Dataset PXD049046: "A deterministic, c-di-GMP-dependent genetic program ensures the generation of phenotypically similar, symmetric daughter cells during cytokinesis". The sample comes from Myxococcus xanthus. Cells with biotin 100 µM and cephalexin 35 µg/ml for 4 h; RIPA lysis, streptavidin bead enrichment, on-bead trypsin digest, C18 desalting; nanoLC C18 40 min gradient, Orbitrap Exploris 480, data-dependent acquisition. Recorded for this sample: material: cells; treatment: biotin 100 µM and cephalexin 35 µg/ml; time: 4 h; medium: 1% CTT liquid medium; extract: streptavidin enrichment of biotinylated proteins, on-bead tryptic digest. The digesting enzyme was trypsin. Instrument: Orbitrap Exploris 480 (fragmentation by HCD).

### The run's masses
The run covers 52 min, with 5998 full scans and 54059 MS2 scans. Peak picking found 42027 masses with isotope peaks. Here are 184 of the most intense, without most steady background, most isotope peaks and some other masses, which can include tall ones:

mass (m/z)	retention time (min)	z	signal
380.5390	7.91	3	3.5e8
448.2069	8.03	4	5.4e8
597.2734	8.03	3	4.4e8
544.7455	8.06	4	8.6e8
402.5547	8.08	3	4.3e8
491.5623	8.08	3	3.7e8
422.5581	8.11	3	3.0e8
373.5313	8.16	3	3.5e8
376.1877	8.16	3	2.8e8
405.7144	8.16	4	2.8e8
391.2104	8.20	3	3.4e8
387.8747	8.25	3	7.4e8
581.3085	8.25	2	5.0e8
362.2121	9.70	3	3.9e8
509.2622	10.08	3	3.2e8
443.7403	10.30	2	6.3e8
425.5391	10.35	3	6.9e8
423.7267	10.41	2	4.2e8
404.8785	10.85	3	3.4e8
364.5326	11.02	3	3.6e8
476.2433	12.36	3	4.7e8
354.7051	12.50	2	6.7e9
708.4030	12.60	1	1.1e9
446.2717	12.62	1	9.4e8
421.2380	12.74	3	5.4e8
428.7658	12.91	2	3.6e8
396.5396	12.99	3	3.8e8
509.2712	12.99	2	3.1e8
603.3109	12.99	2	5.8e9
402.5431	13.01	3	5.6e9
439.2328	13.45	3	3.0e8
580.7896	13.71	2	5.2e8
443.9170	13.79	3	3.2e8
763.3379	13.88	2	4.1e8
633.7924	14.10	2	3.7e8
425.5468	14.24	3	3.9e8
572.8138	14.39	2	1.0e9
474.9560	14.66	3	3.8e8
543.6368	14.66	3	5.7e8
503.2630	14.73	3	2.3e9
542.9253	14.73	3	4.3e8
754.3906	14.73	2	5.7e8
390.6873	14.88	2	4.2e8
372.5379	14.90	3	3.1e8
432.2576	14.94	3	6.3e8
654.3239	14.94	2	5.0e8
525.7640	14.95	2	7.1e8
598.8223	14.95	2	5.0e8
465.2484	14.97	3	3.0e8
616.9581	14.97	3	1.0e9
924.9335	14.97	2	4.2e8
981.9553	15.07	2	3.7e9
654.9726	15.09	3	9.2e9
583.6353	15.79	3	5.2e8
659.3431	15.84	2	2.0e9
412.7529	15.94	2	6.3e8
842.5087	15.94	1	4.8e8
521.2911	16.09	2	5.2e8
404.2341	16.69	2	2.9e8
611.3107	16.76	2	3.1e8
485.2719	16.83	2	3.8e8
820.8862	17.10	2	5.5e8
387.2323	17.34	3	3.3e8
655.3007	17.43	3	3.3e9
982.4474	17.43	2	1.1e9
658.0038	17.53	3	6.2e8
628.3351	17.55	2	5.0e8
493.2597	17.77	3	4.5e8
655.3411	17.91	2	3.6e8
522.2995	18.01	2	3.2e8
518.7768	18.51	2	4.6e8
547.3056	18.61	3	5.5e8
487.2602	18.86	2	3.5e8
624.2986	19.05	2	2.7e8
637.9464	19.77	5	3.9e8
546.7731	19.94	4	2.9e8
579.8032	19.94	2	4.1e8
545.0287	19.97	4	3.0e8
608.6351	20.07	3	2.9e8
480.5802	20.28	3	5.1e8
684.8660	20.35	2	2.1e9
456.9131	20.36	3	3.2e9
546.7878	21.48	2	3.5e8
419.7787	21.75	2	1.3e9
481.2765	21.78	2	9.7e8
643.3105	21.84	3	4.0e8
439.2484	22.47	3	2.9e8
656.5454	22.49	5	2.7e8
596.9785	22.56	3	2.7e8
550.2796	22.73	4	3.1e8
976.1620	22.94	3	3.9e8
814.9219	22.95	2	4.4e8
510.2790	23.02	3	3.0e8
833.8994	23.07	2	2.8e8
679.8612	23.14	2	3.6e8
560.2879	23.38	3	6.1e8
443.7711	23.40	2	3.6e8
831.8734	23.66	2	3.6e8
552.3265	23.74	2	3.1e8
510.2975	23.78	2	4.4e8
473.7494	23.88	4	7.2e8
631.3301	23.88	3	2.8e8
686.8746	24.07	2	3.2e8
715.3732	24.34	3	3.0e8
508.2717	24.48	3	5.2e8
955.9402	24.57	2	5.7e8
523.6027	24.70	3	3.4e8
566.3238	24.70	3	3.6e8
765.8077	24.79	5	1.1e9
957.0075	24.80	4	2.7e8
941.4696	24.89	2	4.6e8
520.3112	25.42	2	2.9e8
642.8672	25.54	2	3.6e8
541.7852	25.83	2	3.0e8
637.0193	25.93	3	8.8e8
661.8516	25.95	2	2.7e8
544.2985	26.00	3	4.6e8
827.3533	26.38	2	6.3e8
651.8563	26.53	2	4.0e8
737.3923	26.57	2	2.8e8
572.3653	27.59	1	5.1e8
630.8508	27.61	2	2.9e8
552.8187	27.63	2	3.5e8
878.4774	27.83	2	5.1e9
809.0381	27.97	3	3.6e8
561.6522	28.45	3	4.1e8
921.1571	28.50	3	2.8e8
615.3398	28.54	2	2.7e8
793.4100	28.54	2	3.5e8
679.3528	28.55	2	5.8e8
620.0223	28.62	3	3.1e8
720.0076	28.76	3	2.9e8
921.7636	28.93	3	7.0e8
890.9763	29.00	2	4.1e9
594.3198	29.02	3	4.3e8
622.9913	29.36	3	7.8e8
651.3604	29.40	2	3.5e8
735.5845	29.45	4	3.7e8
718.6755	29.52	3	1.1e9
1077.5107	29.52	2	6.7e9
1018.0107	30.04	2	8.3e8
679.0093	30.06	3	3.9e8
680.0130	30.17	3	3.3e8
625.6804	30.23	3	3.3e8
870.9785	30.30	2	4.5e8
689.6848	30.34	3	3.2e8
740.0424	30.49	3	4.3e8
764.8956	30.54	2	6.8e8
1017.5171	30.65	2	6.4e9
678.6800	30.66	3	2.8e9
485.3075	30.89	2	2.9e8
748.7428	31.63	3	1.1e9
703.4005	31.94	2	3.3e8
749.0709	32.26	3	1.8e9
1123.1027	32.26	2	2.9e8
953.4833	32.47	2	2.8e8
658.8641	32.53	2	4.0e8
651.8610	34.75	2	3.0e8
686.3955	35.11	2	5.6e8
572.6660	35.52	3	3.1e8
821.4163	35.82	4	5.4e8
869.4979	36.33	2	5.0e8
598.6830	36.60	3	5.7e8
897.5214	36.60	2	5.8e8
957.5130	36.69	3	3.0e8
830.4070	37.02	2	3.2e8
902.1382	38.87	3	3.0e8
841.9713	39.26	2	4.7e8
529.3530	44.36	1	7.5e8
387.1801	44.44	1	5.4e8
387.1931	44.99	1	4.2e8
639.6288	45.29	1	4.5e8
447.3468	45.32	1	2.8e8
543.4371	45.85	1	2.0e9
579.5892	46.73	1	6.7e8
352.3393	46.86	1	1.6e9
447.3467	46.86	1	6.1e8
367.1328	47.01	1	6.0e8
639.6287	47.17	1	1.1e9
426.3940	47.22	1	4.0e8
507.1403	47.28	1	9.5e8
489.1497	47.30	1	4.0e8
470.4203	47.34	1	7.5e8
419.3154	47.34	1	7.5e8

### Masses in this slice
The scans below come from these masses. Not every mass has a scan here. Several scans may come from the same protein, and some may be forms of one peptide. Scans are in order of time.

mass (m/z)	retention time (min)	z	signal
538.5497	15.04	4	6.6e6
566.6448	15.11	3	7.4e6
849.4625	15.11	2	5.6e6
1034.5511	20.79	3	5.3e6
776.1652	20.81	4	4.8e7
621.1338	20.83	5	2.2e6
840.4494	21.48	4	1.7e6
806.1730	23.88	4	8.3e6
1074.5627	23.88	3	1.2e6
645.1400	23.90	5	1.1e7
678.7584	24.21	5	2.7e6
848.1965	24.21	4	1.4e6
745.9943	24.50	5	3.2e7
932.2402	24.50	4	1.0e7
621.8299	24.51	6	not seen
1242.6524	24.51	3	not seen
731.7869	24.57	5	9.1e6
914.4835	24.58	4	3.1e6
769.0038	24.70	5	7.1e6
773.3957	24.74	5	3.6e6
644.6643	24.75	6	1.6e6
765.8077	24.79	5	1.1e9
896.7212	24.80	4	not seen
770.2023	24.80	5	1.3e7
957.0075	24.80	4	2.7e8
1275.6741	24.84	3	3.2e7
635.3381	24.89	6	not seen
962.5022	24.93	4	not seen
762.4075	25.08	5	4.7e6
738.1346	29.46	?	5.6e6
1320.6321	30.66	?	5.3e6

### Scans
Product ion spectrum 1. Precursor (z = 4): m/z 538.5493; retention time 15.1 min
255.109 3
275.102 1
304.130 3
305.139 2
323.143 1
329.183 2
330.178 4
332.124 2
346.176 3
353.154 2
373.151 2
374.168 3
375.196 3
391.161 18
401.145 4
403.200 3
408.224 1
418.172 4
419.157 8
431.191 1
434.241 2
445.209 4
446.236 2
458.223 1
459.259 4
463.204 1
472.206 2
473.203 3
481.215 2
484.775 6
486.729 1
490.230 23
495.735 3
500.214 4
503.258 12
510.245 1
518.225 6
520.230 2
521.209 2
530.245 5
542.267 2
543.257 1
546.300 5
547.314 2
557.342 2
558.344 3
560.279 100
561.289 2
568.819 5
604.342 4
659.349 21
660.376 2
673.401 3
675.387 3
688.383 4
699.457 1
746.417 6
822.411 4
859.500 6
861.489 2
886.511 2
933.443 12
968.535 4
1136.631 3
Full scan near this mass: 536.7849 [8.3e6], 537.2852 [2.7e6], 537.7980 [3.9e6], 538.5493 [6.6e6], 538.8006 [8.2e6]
Ranking:
1) VAAPPPAATPAAPAPAAEKPVEK | 0.40
2) something unlisted | 0.60
Annotated peaks: 968.535 (y9), 484.775 (y9 2+), 1136.631 (y11), 568.819 (y11 2+), 688.383 (y14 2+), 459.259 (y14 3+), 604.342 (b7), 675.387 (b8)

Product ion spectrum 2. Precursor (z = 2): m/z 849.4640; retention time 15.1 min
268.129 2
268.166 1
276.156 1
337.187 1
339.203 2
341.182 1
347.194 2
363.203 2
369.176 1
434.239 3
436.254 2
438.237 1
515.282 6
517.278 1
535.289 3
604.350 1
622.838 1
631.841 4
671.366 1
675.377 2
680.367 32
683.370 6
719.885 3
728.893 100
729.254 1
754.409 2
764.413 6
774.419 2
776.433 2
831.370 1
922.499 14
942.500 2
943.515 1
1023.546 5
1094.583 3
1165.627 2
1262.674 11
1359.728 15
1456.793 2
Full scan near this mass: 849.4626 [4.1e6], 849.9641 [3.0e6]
Ranking:
1) VAAPPPAATPAAPAPAAEK | 0.99
Annotated peaks: 276.156 (y2), 347.194 (y3), 515.282 (y5), 683.370 (y7), 754.409 (y8), 922.499 (y10), 1023.546 (y11), 1094.583 (y12), 1165.627 (y13), 1262.674 (y14), 631.841 (y14 2+), 1359.728 (y15), 680.367 (y15 2+), 1456.793 (y16), 728.893 (y16 2+), 764.413 (y17 2+), 339.203 (b4), 436.254 (b5), 604.350 (b7), 675.377 (b8), 776.433 (b9), 622.838 (y14-H2O 2+), 671.366 (y15-H2O 2+), 719.885 (y16-H2O 2+), 337.187 (int(AAPP)), 341.182 (int(PAAT)), 363.203 (int(APPP)), 369.176 (int(PAAE)), 434.239 (int(PPPAA)), 438.237 (int(PPAAT)), 535.289 (int(PPPAAT))

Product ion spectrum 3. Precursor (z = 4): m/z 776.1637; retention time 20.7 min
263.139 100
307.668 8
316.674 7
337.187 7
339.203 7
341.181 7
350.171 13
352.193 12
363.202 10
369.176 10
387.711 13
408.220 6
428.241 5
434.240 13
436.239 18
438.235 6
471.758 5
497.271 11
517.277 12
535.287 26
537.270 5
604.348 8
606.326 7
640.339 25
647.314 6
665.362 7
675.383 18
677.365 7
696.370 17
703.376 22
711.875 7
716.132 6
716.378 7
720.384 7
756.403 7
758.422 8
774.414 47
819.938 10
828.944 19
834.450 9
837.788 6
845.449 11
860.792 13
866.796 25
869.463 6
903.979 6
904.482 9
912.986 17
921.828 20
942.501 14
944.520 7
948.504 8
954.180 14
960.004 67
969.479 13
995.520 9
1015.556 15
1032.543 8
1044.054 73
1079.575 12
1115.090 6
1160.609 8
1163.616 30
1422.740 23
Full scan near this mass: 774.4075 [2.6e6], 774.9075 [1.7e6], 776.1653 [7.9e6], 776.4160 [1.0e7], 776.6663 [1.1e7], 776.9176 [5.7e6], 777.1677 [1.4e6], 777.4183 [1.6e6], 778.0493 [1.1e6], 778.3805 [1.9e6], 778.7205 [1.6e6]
Against scan 2, this peptide measures about 1403.71 Da heavier. The peaks in common include scan 2's b4, b7 and b8.
Ranking:
1) VAAPPPAATPAAPAPAAEKPVEKPGHQVTSPF | 0.90
Annotated peaks: 263.139 (y2), 350.171 (y3), 969.479 (y9), 1422.740 (y13), 711.875 (y13 2+), 960.004 (y18 2+), 640.339 (y18 3+), 995.520 (y19 2+), 1044.054 (y20 2+), 696.370 (y20 3+), 1079.575 (y21 2+), 1115.090 (y22 2+), 1163.616 (y23 2+), 921.828 (y28 3+), 954.180 (y29 3+), 339.203 (b4), 604.348 (b7), 675.383 (b8), 944.520 (b11), 1015.556 (b12), 758.422 (b9-H2O), 337.187 (int(AAPP)), 341.181 (int(PAAT)), 363.202 (int(APPP)), 369.176 (int(PAAE)), 434.240 (int(PPPAA)), 438.235 (int(PPAAT)), 497.271 (int(PAAEK)), 535.287 (int(PPPAAT)), 537.270 (int(PAPAAE))

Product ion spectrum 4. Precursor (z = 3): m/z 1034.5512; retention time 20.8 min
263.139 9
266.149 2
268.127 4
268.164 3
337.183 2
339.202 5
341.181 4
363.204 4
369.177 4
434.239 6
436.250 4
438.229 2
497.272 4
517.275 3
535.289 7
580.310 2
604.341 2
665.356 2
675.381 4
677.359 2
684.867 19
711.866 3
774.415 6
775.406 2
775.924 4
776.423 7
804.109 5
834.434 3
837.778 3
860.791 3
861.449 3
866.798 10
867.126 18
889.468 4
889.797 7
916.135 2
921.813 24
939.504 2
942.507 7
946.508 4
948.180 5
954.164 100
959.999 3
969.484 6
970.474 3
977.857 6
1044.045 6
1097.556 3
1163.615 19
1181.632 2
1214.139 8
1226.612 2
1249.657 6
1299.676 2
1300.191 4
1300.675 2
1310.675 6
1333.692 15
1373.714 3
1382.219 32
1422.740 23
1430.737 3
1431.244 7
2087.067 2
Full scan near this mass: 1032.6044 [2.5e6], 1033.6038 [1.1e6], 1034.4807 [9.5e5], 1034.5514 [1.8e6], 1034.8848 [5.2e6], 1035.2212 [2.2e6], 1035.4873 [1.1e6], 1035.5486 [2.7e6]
The same neutral mass as scan 3, in a different charge state and at about the same time. The peaks in common include scan 3's y2, y9, y13, y13 2+, y18 2+, y20 2+, y23 2+ and y29 3+.
Ranking:
1) VAAPPPAATPAAPAPAAEKPVEKPGHQVTSPF | 0.90
Annotated peaks: 263.139 (y2), 969.484 (y9), 1097.556 (y10), 1226.612 (y11), 1422.740 (y13), 711.866 (y13 2+), 775.924 (y14 2+), 959.999 (y18 2+), 2087.067 (y20), 1044.045 (y20 2+), 1163.615 (y23 2+), 1214.139 (y24 2+), 1249.657 (y25 2+), 1333.692 (y27 2+), 1382.219 (y28 2+), 1430.737 (y29 2+), 954.164 (y29 3+), 339.202 (b4), 436.250 (b5), 604.341 (b7), 675.381 (b8), 776.423 (b9), 1373.714 (y28-NH3 2+), 266.149 (int(APP)), 337.183 (int(AAPP)), 341.181 (int(PAAT)), 363.204 (int(APPP)), 369.177 (int(PAAE)), 434.239 (int(PPPAA)), 438.229 (int(PPAAT)), 497.272 (int(PAAEK)), 535.289 (int(PPPAAT)), 1431.244 (y29 2+ isotope)

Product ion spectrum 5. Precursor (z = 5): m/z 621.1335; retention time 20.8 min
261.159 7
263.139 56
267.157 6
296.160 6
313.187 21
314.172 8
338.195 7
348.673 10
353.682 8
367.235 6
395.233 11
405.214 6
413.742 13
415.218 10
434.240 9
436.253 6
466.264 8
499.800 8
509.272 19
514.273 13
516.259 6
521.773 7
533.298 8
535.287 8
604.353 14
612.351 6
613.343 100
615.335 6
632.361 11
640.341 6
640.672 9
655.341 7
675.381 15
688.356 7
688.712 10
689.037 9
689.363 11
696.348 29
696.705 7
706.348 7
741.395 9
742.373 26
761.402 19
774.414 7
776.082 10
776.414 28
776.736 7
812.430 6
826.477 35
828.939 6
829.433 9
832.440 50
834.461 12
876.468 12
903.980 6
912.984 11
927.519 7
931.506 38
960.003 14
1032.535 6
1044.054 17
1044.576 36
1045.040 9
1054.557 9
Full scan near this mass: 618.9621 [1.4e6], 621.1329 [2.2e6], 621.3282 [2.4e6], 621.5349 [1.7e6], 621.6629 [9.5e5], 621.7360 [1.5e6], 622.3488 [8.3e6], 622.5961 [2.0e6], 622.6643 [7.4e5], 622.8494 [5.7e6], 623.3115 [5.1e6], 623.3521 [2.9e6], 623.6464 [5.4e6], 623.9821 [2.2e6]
The same neutral mass as scan 4, in a different charge state and at about the same time. The peaks in common include that scan's b5, b7, b8, y2, y18 2+ and y20 2+.
Ranking:
1) VAAPPPAATPAAPAPAAEKPVEKPGHQVTSPF | 0.85
2) something unlisted | 0.15
Annotated peaks: 263.139 (y2), 960.003 (y18 2+), 640.341 (y18 3+), 1044.054 (y20 2+), 776.082 (y23 3+), 436.253 (b5), 533.298 (b6), 604.353 (b7), 675.381 (b8), 640.672 (y18 3+ isotope), 776.414 (y23 3+ isotope)

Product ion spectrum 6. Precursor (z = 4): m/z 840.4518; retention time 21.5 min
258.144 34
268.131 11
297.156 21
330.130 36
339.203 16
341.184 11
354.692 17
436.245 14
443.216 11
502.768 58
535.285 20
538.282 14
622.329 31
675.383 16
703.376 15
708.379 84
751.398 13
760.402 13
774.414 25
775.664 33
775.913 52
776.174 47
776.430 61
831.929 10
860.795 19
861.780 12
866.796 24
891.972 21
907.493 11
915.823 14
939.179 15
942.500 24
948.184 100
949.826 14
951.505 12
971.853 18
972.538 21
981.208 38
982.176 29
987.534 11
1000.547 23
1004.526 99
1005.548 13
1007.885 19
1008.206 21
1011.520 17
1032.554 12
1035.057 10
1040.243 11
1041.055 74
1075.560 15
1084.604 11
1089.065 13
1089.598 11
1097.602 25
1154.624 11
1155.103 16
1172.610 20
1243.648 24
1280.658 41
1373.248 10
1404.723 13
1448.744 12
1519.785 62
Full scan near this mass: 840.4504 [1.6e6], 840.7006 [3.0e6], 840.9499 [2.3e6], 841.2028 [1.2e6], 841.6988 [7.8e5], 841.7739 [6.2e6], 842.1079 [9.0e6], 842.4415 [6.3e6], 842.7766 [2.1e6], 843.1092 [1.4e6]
Against scan 4, this peptide measures about 257.15 Da heavier. Shared peaks include that scan's b4, b8 and b9. Moved by the same mass, divided by the ion's charge: that scan's y20 2+ to 1172.610 (y23 2+ here).
Ranking:
1) VAAPPPAATPAAPAPAAEKPVEKPGHQVTSPFVGT | 0.60
2) something unlisted | 0.40
Annotated peaks: 1004.526 (y19 2+), 1172.610 (y23 2+), 1243.648 (y25 2+), 861.780 (y26 3+), 339.203 (b4), 675.383 (b8), 776.430 (b9), 258.144 (y3-H2O), 831.929 (y16-NH3 2+), 1404.723 (y29-H2O 2+)

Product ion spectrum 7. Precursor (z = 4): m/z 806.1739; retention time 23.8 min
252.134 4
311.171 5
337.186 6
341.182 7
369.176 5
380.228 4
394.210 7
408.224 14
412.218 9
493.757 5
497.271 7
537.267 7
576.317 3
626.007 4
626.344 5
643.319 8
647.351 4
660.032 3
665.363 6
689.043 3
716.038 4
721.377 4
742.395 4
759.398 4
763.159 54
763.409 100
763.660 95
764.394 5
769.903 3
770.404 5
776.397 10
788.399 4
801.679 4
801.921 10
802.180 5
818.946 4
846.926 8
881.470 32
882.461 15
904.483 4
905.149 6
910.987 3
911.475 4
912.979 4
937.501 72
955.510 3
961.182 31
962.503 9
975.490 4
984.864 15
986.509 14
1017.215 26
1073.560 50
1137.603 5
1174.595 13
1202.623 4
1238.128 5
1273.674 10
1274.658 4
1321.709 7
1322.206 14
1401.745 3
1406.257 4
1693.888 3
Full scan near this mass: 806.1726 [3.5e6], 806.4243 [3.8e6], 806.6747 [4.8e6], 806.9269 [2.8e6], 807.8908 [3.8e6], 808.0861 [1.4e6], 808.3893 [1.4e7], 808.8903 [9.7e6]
Ranking:
1) ATPAAPAPAAEKPVEKPGHQVTSPFVGTFYR | 0.99
Annotated peaks: 643.319 (y5), 742.395 (y6), 986.509 (y8), 493.757 (y8 2+), 1073.560 (y9), 537.267 (y9 2+), 1174.595 (y10), 1273.674 (y11), 769.903 (y13 2+), 846.926 (y15 2+), 975.490 (y17 2+), 716.038 (y19 3+), 1137.603 (y20 2+), 1321.709 (y24 2+), 881.470 (y24 3+), 905.149 (y25 3+), 937.501 (y26 3+), 961.182 (y27 3+), 984.864 (y28 3+), 1017.215 (y29 3+), 763.159 (y29 4+), 341.182 (b4), 412.218 (b5), 1401.745 (b15), 910.987 (b19 2+), 252.134 (b3-H2O), 394.210 (b5-H2O), 801.679 (prec-H2O 4+), 801.921 (prec-NH3 4+), 311.171 (int(AAPA)), 337.186 (int(PAAP)), 369.176 (int(PAAE)), 408.224 (int(PAAPA)), 497.271 (int(PAAEK)), 763.409 (y29 4+ isotope), 763.660 (y29 4+ 2nd isotope), 770.404 (y13 2+ isotope), 1322.206 (y24 2+ isotope)

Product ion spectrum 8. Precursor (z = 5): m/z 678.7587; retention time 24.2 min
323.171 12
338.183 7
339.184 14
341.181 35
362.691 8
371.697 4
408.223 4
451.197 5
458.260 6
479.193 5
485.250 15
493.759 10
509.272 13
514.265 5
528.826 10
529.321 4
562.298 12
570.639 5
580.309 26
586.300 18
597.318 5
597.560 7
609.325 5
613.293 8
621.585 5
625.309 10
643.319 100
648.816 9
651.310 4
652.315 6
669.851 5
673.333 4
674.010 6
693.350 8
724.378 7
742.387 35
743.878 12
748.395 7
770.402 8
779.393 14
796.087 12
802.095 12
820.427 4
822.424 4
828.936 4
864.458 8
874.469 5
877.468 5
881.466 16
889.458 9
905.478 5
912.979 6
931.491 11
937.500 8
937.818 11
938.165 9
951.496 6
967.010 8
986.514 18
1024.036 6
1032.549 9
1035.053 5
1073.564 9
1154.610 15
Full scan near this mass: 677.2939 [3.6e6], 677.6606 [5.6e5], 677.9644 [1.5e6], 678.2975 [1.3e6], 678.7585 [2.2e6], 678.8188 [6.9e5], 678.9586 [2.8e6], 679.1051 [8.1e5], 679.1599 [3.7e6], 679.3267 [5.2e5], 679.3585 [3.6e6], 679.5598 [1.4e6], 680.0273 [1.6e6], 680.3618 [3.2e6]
Relative to scan 7, the neutral mass is about 168.09 Da heavier. Shared peaks include that scan's y5, y6, y8, y8 2+, y24 3+ and y26 3+. Moved by the same mass: that scan's b4 to 509.272 (b6 here), b5 to 580.309 (b7 here).
Ranking:
1) PAATPAAPAPAAEKPVEKPGHQVTSPFVGTFYR | 0.90
Annotated peaks: 338.183 (y2), 485.250 (y3), 586.300 (y4), 643.319 (y5), 742.387 (y6), 371.697 (y6 2+), 889.458 (y7), 986.514 (y8), 493.759 (y8 2+), 1073.564 (y19 2+), 881.466 (y24 3+), 937.500 (y26 3+), 341.181 (b4), 509.272 (b6), 580.309 (b7), 748.395 (b9), 802.095 (b25 3+), 625.309 (y5-H2O), 724.378 (y6-H2O), 362.691 (y6-H2O 2+), 323.171 (b4-H2O), 562.298 (b7-H2O), 408.223 (int(PAAPA))

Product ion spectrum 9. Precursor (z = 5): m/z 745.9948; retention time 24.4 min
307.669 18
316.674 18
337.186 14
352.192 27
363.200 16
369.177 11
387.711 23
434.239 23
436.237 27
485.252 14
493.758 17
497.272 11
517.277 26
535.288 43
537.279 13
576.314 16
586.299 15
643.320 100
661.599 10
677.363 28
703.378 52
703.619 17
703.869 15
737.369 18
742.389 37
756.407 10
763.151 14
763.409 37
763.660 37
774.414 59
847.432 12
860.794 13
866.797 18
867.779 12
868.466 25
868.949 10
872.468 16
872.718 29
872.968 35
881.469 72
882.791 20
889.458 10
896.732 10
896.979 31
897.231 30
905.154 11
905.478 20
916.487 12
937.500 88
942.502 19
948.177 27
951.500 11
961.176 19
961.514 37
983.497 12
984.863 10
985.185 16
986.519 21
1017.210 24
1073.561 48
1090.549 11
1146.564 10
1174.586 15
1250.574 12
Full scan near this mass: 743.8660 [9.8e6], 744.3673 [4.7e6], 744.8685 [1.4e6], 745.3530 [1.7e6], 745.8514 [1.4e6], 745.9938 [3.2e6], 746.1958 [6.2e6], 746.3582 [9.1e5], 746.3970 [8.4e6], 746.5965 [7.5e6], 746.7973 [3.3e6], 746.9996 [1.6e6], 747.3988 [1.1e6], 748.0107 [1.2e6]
Against scan 8, the neutral mass is about 336.18 Da heavier. Shared peaks include scan 8's y4, y5, y6, y7, y8, y8 2+, y24 3+ and y26 3+. Shifted by that mass: that scan's b4 to 677.363 (b8 here), b7 to 916.487 (b11 here).
Ranking:
1) AAPPPAATPAAPAPAAEKPVEKPGHQVTSPFVGTFYR | 0.90
Annotated peaks: 485.252 (y3), 586.299 (y4), 643.320 (y5), 742.389 (y6), 889.458 (y7), 986.519 (y8), 493.758 (y8 2+), 1073.561 (y9), 537.279 (y9 2+), 1174.586 (y10), 881.469 (y24 3+), 905.154 (y25 3+), 937.500 (y26 3+), 961.176 (y27 3+), 984.863 (y28 3+), 1017.210 (y29 3+), 337.186 (b4), 434.239 (b5), 576.314 (b7), 677.363 (b8), 774.414 (b9), 916.487 (b11), 756.407 (b9-H2O), 369.177 (int(PAAE)), 497.272 (int(PAAEK)), 535.288 (int(PPPAAT)), 961.514 (y27 3+ isotope)

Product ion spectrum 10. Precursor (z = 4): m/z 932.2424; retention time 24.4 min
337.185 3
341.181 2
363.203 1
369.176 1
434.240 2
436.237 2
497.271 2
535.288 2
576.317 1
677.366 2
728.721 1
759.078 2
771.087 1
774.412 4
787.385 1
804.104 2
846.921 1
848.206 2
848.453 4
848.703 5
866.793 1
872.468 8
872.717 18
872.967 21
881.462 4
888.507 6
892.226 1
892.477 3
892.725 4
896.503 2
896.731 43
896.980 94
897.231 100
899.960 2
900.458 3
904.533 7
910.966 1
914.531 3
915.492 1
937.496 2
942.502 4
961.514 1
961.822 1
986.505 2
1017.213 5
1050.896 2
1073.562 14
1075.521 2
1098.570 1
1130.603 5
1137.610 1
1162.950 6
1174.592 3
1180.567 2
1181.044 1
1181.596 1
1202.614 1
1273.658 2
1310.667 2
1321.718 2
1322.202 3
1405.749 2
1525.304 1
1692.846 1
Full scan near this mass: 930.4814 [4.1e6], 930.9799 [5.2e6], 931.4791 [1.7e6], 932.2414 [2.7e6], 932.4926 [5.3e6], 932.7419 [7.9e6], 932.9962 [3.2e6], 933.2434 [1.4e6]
The same neutral mass as scan 9, at another charge and at about the same time. The peaks in common include that scan's b8, b9, y8, y9, y10, y24 3+, y26 3+ and y29 3+.
Ranking:
1) AAPPPAATPAAPAPAAEKPVEKPGHQVTSPFVGTFYR | 0.90
Annotated peaks: 986.505 (y8), 1073.562 (y9), 1174.592 (y10), 1273.658 (y11), 1692.846 (y15), 846.921 (y15 2+), 910.966 (y16 2+), 1137.610 (y20 2+), 881.462 (y24 3+), 1405.749 (y26 2+), 937.496 (y26 3+), 1525.304 (y29 2+), 1017.213 (y29 3+), 1050.896 (y30 3+), 1130.603 (y33 3+), 1162.950 (y34 3+), 872.468 (y34 4+), 896.731 (y35 4+), 337.185 (b4), 434.240 (b5), 576.317 (b7), 677.366 (b8), 774.412 (b9), 872.717 (y34 4+ isotope), 872.967 (y34 4+ 2nd isotope), 896.980 (y35 4+ isotope), 897.231 (y35 4+ 2nd isotope)

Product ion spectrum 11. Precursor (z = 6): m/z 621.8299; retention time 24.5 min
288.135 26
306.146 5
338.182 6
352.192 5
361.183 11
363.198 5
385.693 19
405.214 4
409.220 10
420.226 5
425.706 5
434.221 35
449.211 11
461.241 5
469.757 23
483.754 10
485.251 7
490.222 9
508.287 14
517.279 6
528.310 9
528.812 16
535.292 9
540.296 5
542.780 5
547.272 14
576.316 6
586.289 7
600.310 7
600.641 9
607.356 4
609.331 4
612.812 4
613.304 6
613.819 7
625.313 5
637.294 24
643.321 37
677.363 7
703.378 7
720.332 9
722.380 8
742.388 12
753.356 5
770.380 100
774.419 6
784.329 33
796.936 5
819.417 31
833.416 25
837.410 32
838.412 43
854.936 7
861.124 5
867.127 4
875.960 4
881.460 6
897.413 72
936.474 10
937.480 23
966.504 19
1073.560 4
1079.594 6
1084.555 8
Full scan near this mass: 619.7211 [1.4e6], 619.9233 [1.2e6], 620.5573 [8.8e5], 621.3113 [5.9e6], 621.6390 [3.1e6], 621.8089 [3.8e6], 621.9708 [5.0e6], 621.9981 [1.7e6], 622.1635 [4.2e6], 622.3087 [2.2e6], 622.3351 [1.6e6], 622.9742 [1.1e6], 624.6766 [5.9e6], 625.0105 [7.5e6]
Same neutral mass as scan 9, at another charge and at about the same time. Shared peaks include that scan's b9, y3, y4, y5, y6, y9, y24 3+ and y26 3+.
Ranking:
1) AAPPPAATPAAPAPAAEKPVEKPGHQVTSPFVGTFYR | 0.90
Annotated peaks: 338.182 (y2), 485.251 (y3), 586.289 (y4), 643.321 (y5), 742.388 (y6), 1073.560 (y9), 881.460 (y24 3+), 937.480 (y26 3+), 576.316 (b7), 677.363 (b8), 774.419 (b9), 625.313 (y5-H2O), 838.412 (y15-NH3 2+), 966.504 (y17-H2O 2+), 288.135 (int(GTF-H2O)), 306.146 (int(GTF)), 405.214 (int(FVGT)), 535.292 (int(PPPAAT))

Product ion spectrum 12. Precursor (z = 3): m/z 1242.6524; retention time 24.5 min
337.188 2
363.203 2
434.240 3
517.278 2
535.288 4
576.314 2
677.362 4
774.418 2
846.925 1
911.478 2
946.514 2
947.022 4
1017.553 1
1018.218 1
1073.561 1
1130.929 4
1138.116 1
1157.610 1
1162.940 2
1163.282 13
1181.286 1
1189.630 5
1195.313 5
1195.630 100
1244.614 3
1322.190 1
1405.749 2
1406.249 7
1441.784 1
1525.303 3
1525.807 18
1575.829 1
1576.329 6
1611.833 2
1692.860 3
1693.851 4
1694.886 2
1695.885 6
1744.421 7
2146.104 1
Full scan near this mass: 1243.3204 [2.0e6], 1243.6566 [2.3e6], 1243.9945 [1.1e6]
Same neutral mass as scan 11, at another charge and at about the same time. The peaks in common include scan 11's b7, b8, b9 and y9.
Ranking:
1) AAPPPAATPAAPAPAAEKPVEKPGHQVTSPFVGTFYR | 0.90
Annotated peaks: 1073.561 (y9), 1692.860 (y15), 846.925 (y15 2+), 2146.104 (y19), 1405.749 (y26 2+), 1525.303 (y29 2+), 1575.829 (y30 2+), 1162.940 (y34 3+), 337.188 (b4), 434.240 (b5), 576.314 (b7), 677.362 (b8), 774.418 (b9), 1017.553 (b22 2+), 1694.886 (b35 2+), 1693.851 (y15 isotope)

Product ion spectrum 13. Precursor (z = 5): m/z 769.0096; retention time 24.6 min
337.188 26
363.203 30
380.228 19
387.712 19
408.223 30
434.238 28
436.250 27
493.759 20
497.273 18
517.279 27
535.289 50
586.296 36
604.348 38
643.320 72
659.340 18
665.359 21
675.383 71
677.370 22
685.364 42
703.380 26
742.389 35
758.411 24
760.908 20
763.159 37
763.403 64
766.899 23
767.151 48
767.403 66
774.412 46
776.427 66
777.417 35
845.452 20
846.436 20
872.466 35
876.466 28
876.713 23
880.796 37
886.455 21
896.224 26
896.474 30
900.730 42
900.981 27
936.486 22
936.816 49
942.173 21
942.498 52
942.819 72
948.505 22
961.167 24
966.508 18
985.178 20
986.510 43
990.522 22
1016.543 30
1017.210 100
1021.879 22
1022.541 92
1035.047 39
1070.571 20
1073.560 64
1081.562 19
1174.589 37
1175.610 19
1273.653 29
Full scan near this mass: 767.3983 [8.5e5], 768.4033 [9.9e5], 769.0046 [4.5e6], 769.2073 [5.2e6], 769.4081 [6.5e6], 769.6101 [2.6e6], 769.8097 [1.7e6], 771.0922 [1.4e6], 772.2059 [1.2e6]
Ranking:
1) VAAPPPAATPAAPAPAAEKPVEKP(ox)GHQVTSPFVGTFYR | 0.20
2) VAAPPPAATP(ox)AAPAPAAEKPVEKPGHQVTSPFVGTFYR | 0.05
3) something unlisted | 0.75
These differ only in where the modification sits.
Annotated peaks under the best match: 586.296 (y4), 643.320 (y5), 742.389 (y6), 986.510 (y8), 493.759 (y8 2+), 1073.560 (y9), 1174.589 (y10), 1273.653 (y11), 1081.562 (y19 2+), 942.819 (y26 3+), 966.508 (y27 3+), 1022.541 (y29 3+), 436.250 (b5), 604.348 (b7), 675.383 (b8), 776.427 (b9), 758.411 (b9-H2O), 337.188 (int(AAPP)), 363.203 (int(APPP)), 408.223 (int(PAAPA)), 434.238 (int(PPPAA)), 497.273 (int(PAAEK)), 535.289 (int(PPPAAT))

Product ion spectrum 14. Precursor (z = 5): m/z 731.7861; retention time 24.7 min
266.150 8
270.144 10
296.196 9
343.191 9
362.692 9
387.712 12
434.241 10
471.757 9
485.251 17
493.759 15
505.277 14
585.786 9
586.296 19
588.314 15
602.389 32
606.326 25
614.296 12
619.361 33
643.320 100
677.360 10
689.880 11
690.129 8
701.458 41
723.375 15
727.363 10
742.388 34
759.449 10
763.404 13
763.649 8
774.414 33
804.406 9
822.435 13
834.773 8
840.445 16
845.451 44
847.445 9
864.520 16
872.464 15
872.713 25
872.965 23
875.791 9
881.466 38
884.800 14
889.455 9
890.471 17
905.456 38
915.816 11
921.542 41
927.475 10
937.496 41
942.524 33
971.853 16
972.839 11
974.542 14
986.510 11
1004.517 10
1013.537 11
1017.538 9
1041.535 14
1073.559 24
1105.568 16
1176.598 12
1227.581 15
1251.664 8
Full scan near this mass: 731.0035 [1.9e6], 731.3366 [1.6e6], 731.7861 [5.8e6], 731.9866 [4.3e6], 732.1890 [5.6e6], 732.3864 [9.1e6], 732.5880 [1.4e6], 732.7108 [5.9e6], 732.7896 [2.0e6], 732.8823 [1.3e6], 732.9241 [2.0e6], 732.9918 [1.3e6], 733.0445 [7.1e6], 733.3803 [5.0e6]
Relative to scan 12, the neutral mass is about 71.04 Da lighter. Shifted by that mass: scan 12's b4 to 266.150 (b3 here), b7 to 505.277 (b6 here), b8 to 606.326 (b7 here).
Ranking:
1) APPPAATPAAPAPAAEKPVEKPGHQVTSPFVGTFYR | 0.90
Annotated peaks: 485.251 (y3), 586.296 (y4), 643.320 (y5), 742.388 (y6), 889.455 (y7), 986.510 (y8), 493.759 (y8 2+), 881.466 (y24 3+), 937.496 (y26 3+), 266.150 (b3), 434.241 (b5), 505.277 (b6), 606.326 (b7), 774.414 (b9), 845.451 (b10), 1013.537 (b12), 890.471 (b28 3+), 971.853 (b30 3+), 362.692 (y6-H2O 2+), 588.314 (b7-H2O), 270.144 (int(ATP))

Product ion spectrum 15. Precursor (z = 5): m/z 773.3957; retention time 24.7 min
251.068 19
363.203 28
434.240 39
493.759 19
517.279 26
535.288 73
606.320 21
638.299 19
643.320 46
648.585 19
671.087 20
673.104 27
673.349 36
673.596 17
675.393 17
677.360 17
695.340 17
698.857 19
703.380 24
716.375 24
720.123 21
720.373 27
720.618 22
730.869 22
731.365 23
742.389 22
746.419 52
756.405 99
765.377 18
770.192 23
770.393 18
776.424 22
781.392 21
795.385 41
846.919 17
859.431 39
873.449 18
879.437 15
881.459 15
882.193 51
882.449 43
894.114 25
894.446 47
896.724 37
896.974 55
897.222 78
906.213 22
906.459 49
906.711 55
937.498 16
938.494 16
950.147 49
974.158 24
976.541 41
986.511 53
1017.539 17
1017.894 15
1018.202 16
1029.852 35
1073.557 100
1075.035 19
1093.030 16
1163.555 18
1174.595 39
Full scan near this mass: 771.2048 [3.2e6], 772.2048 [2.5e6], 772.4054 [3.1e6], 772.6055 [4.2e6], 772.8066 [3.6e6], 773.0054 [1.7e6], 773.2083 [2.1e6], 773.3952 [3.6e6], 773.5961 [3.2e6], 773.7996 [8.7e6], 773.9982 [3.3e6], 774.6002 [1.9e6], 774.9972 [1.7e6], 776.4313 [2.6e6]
Ranking:
1) VAAPPPAATPAAPAPAAEKPVEKPGHQVTSPFVGTFYR, carrying a calcium ion in place of two protons (+37.947 Da) at an undetermined site | 0.40
2) something unlisted | 0.60
Annotated peaks: 643.320 (y5), 742.389 (y6), 986.511 (y8), 493.759 (y8 2+), 1073.557 (y9), 1174.595 (y10), 846.919 (y15 2+), 894.114 (y24 3+), 950.147 (y26 3+), 1029.852 (y29 3+), 675.393 (b8), 776.424 (b9), 859.431 (b19 2+), 363.203 (int(APPP)), 434.240 (int(PPPAA)), 535.288 (int(PPPAAT)), 894.446 (y24 3+ isotope)

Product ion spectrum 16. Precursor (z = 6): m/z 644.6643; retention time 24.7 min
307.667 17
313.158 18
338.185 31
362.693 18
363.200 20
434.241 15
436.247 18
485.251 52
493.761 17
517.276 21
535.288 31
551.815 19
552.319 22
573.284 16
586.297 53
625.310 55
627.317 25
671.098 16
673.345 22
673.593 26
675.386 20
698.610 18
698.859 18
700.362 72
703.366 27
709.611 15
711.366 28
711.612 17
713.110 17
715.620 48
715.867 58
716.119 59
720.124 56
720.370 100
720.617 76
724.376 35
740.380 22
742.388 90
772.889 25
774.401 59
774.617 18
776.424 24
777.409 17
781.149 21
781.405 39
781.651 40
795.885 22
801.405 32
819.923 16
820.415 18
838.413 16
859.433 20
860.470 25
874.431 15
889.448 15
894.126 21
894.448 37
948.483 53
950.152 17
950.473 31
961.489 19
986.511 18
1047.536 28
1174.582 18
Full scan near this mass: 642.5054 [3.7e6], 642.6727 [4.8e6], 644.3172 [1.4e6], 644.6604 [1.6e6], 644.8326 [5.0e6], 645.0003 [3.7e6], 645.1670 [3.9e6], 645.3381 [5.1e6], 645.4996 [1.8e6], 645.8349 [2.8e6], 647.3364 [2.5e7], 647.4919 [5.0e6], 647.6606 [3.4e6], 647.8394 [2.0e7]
Ranking:
1) VAAPPPAATPAAPAPAAEKPVEKPGHQVTSPFVGTFYR + a calcium ion in place of two protons (+37.947 Da) (site open) | 0.40
2) something unlisted | 0.60
Annotated peaks: 338.185 (y2), 485.251 (y3), 586.297 (y4), 742.388 (y6), 889.448 (y7), 986.511 (y8), 493.761 (y8 2+), 1174.582 (y10), 894.126 (y24 3+), 950.152 (y26 3+), 436.247 (b5), 675.386 (b8), 776.424 (b9), 859.433 (b19 2+), 724.376 (b23 3+), 625.310 (y5-H2O), 313.158 (y5-H2O 2+), 362.693 (y6-H2O 2+), 838.413 (y15-NH3 2+), 948.483 (b21-H2O 2+), 363.200 (int(APPP)), 434.241 (int(PPPAA)), 535.288 (int(PPPAAT))

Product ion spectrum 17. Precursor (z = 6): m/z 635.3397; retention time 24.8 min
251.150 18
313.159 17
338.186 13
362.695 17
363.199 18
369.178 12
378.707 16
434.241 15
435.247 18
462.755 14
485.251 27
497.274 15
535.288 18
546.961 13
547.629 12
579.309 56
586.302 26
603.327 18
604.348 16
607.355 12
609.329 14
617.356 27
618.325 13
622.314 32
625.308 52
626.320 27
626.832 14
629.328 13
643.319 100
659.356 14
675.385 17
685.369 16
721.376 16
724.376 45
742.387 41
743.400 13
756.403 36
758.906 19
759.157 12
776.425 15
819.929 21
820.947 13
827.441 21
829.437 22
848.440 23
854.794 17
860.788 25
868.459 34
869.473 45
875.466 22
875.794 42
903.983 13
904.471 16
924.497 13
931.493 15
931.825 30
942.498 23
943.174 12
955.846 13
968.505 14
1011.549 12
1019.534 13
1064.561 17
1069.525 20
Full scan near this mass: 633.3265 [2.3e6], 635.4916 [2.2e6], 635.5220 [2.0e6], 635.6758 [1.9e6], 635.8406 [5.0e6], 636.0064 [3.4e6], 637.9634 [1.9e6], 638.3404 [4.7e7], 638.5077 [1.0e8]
Ranking: unknown

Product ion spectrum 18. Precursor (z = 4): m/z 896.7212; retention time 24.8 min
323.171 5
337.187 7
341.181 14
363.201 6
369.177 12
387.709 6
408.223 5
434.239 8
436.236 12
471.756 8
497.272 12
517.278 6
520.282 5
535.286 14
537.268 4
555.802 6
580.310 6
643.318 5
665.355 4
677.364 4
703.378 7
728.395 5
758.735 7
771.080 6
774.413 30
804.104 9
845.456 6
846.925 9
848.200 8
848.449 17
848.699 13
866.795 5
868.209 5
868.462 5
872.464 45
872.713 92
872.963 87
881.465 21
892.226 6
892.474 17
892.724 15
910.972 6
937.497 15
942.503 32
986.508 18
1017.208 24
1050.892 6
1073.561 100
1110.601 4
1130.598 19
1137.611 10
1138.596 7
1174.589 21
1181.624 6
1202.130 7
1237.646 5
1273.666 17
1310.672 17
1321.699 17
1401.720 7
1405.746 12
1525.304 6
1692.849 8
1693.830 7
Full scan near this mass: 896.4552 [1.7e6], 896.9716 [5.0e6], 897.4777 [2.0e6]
Against scan 14, this peptide measures about 71.04 Da lighter. The peaks in common include scan 14's y5, y8, y24 3+ and y26 3+. Moved by the same mass: that scan's b5 to 363.201 (b4 here), b6 to 434.239 (b5 here), b7 to 535.286 (b6 here), b9 to 703.378 (b8 here), b10 to 774.413 (b9 here).
Ranking:
1) PPPAATPAAPAPAAEKPVEKPGHQVTSPFVGTFYR | 0.99
Annotated peaks: 643.318 (y5), 986.508 (y8), 1073.561 (y9), 537.268 (y9 2+), 1174.589 (y10), 1273.666 (y11), 1401.720 (y12), 1692.849 (y15), 846.925 (y15 2+), 910.972 (y16 2+), 1137.611 (y20 2+), 758.735 (y20 3+), 1202.130 (y21 2+), 1237.646 (y22 2+), 1321.699 (y24 2+), 881.465 (y24 3+), 1405.746 (y26 2+), 937.497 (y26 3+), 1525.304 (y29 2+), 1017.208 (y29 3+), 1050.892 (y30 3+), 1130.598 (y33 3+), 848.200 (y33 4+), 872.464 (y34 4+), 363.201 (b4), 434.239 (b5), 535.286 (b6), 703.378 (b8), 774.413 (b9), 942.503 (b11), 1110.601 (b13), 1181.624 (b14), 1310.672 (b15), 728.395 (b23 3+), 771.080 (b24 3+), 804.104 (b25 3+), 866.795 (b27 3+), 517.278 (b6-H2O), 892.226 (prec-H2O 4+), 892.474 (prec-NH3 4+), 337.187 (int(PPAA)), 341.181 (int(PAAT)), 369.177 (int(PAAE)), 408.223 (int(PAAPA)), 497.272 (int(PAAEK)), 848.449 (y33 4+ isotope), 848.699 (y33 4+ 2nd isotope), 872.713 (y34 4+ isotope), 872.963 (y34 4+ 2nd isotope), 892.724 (prec-NH3 4+ isotope)

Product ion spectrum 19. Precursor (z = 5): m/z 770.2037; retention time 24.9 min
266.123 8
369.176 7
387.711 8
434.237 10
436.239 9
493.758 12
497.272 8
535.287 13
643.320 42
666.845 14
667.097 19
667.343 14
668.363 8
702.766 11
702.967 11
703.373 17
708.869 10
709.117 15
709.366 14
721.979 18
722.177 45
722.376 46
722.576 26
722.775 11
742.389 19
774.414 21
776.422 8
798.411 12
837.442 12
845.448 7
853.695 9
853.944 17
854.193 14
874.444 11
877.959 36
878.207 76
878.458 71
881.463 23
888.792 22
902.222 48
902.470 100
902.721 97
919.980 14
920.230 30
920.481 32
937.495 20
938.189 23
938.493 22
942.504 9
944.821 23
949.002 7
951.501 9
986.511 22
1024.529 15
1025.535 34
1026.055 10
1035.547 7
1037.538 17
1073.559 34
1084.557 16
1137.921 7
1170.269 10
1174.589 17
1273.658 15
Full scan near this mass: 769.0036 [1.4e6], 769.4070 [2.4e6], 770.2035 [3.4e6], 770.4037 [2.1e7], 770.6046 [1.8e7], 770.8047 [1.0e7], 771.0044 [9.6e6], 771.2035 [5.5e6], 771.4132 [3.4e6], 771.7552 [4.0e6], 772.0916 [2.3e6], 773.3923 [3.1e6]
Ranking:
1) VAAPPPAATPAAPAPAAEKPVEKPGHQVTSPFVGTFYR with a sodium ion in place of a proton (+21.982 Da); the site is not settled | 0.40
2) something unlisted | 0.60
Annotated peaks: 643.320 (y5), 742.389 (y6), 986.511 (y8), 493.758 (y8 2+), 1174.589 (y10), 1273.658 (y11), 1084.557 (y19 2+), 888.792 (y24 3+), 944.821 (y26 3+), 1024.529 (y29 3+), 1137.921 (y33 3+), 1170.269 (y34 3+), 721.979 (y35 5+), 902.470 (y16-NH3 2+), 369.176 (int(PAAE)), 434.237 (int(PPPAA)), 497.272 (int(PAAEK)), 535.287 (int(PPPAAT)), 722.177 (y35 5+ isotope), 722.376 (y35 5+ 2nd isotope), 722.576 (y35 5+ 3rd isotope)

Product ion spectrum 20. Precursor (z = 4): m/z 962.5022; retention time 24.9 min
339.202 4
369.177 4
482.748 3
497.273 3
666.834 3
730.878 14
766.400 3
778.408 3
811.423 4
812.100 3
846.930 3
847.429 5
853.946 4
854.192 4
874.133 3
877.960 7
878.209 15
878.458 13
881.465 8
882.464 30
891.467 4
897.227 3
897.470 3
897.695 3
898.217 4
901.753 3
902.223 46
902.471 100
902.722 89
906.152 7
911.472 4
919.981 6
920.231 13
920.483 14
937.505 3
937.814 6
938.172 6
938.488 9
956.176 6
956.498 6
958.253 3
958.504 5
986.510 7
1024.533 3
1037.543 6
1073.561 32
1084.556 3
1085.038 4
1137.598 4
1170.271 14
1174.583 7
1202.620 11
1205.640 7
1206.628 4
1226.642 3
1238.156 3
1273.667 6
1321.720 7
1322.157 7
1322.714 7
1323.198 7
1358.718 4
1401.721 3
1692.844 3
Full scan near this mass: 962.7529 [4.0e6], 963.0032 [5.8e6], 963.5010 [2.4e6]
Ranking: no reliable match

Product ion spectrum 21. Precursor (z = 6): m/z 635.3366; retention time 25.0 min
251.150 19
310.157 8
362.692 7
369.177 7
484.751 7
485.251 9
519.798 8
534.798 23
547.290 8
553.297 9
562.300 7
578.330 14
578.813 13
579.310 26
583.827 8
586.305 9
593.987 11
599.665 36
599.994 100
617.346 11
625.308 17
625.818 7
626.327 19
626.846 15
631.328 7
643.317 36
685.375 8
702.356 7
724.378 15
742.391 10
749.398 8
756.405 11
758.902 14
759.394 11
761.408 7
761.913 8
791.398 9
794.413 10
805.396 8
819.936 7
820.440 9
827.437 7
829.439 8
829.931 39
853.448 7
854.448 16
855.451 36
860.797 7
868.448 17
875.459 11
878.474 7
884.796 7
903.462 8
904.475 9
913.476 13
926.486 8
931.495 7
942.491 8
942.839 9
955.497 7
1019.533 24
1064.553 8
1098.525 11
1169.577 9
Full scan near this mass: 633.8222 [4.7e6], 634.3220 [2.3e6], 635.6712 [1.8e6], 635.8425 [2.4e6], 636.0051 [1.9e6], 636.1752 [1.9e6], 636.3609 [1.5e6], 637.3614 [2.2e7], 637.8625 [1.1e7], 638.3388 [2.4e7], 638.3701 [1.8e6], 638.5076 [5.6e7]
Ranking: unassigned

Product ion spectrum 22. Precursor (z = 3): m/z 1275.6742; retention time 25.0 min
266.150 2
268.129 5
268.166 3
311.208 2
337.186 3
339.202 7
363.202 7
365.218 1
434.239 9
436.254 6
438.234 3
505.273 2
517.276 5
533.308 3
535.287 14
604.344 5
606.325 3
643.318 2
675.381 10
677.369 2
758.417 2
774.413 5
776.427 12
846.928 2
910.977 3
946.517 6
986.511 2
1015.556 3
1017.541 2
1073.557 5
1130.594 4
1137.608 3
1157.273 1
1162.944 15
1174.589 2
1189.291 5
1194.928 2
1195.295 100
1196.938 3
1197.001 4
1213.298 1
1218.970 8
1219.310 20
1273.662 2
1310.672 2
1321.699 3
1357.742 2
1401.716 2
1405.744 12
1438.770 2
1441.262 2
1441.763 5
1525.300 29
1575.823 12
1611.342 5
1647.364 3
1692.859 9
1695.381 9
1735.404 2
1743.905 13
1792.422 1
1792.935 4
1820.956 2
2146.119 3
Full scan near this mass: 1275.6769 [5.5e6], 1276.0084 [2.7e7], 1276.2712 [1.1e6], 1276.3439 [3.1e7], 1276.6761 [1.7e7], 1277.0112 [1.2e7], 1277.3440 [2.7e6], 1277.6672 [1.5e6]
Compared with scan 10, the neutral mass is about 99.06 Da heavier. The peaks in common include scan 10's y10, y11, y15, y15 2+, y16 2+, y20 2+, y26 2+ and y29 2+. Moved by the same mass: that scan's b4 to 436.254 (b5 here), b5 to 533.308 (b6 here), b7 to 675.381 (b8 here), b8 to 776.427 (b9 here).
Ranking:
1) VAAPPPAATPAAPAPAAEKPVEKPGHQVTSPFVGTFYR | 0.99
Annotated peaks: 643.318 (y5), 986.511 (y8), 1073.557 (y9), 1174.589 (y10), 1273.662 (y11), 1401.716 (y12), 1692.859 (y15), 846.928 (y15 2+), 1820.956 (y16), 910.977 (y16 2+), 2146.119 (y19), 1137.608 (y20 2+), 1321.699 (y24 2+), 1405.744 (y26 2+), 1441.262 (y27 2+), 1525.300 (y29 2+), 1575.823 (y30 2+), 1611.342 (y31 2+), 1695.381 (y33 2+), 1743.905 (y34 2+), 1792.422 (y35 2+), 1195.295 (y35 3+), 1218.970 (y36 3+), 339.202 (b4), 436.254 (b5), 533.308 (b6), 604.344 (b7), 675.381 (b8), 776.427 (b9), 1015.556 (b12), 758.417 (b9-H2O), 1735.404 (b36-H2O 2+), 311.208 (a4), 266.150 (int(APP)), 337.186 (int(AAPP)), 363.202 (int(APPP)), 434.239 (int(PPPAA)), 438.234 (int(PPAAT)), 535.287 (int(PPPAAT)), 1219.310 (y36 3+ isotope), 1441.763 (y27 2+ isotope), 1792.935 (y35 2+ isotope)

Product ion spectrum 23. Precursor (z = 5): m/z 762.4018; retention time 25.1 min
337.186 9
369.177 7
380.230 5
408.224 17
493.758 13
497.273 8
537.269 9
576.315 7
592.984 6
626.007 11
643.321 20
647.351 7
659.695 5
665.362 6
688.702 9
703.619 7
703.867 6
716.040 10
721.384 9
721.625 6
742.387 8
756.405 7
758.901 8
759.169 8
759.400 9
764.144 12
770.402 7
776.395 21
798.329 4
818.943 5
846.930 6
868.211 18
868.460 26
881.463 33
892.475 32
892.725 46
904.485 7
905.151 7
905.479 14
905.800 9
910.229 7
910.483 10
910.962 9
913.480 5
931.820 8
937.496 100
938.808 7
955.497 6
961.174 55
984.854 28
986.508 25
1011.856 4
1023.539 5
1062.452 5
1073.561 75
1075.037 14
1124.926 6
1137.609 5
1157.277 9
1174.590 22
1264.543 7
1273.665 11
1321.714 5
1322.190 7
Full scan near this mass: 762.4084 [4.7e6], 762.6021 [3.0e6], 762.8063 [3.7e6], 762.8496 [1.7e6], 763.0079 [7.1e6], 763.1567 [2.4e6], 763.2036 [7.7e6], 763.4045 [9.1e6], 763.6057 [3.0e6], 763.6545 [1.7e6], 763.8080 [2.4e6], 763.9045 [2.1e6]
Ranking: no peptide assigned

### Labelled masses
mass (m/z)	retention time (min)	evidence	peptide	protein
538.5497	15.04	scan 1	VAAPPPAATPAAPAPAAEKPVEK (only a guess)	accB, if the peptide is right
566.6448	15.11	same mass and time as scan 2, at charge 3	VAAPPPAATPAAPAPAAEK	accB
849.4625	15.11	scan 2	VAAPPPAATPAAPAPAAEK	accB
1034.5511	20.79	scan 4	VAAPPPAATPAAPAPAAEKPVEKPGHQVTSPF	accB
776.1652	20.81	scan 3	VAAPPPAATPAAPAPAAEKPVEKPGHQVTSPF	accB
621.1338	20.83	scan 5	VAAPPPAATPAAPAPAAEKPVEKPGHQVTSPF	accB
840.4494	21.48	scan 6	VAAPPPAATPAAPAPAAEKPVEKPGHQVTSPFVGT (uncertain)	accB, if the peptide is right
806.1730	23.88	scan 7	ATPAAPAPAAEKPVEKPGHQVTSPFVGTFYR	accB
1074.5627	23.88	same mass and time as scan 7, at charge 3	ATPAAPAPAAEKPVEKPGHQVTSPFVGTFYR	accB
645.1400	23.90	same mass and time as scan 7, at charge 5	ATPAAPAPAAEKPVEKPGHQVTSPFVGTFYR	accB
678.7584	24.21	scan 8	PAATPAAPAPAAEKPVEKPGHQVTSPFVGTFYR	accB
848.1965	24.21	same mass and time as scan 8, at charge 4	PAATPAAPAPAAEKPVEKPGHQVTSPFVGTFYR	accB
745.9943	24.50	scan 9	AAPPPAATPAAPAPAAEKPVEKPGHQVTSPFVGTFYR	accB
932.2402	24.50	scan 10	AAPPPAATPAAPAPAAEKPVEKPGHQVTSPFVGTFYR	accB
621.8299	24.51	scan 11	AAPPPAATPAAPAPAAEKPVEKPGHQVTSPFVGTFYR	accB
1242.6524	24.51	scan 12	AAPPPAATPAAPAPAAEKPVEKPGHQVTSPFVGTFYR	accB
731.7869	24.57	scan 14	APPPAATPAAPAPAAEKPVEKPGHQVTSPFVGTFYR	accB
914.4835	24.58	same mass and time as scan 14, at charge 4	APPPAATPAAPAPAAEKPVEKPGHQVTSPFVGTFYR	accB
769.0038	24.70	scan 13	VAAPPPAATPAAPAPAAEKPVEKP(ox)GHQVTSPFVGTFYR (only a guess)	accB, if the peptide is right
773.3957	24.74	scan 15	VAAPPPAATPAAPAPAAEKPVEKPGHQVTSPFVGTFYR + a calcium ion in place of two protons (+37.947 Da) (site open) (only a guess)	accB, if the peptide is right
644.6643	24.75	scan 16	VAAPPPAATPAAPAPAAEKPVEKPGHQVTSPFVGTFYR with a calcium ion in place of two protons (+37.947 Da); the site is not settled (only a guess)	accB, if the peptide is right
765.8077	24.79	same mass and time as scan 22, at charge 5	VAAPPPAATPAAPAPAAEKPVEKPGHQVTSPFVGTFYR	accB
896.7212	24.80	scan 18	PPPAATPAAPAPAAEKPVEKPGHQVTSPFVGTFYR	accB
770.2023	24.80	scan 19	VAAPPPAATPAAPAPAAEKPVEKPGHQVTSPFVGTFYR plus a sodium ion in place of a proton (+21.982 Da), site not determined (only a guess)	accB, if the peptide is right
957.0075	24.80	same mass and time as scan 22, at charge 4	VAAPPPAATPAAPAPAAEKPVEKPGHQVTSPFVGTFYR	accB
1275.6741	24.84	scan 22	VAAPPPAATPAAPAPAAEKPVEKPGHQVTSPFVGTFYR	accB
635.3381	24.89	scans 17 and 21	unknown	-
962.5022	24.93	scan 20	unknown	-
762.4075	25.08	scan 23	unknown	-
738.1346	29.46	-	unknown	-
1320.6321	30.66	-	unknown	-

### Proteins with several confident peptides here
- Scans 2, 3, 4, 5, 7, 8, 9, 10, 11, 12, 14, 18 and 22: 8 peptides of Biotin carboxyl carrier protein of acetyl-CoA carboxylase (accB, Q1D0B8). These scans cover residues 97-134 of its 199 residues. Scans 1, 6, 13, 15, 16 and 19 may belong here too.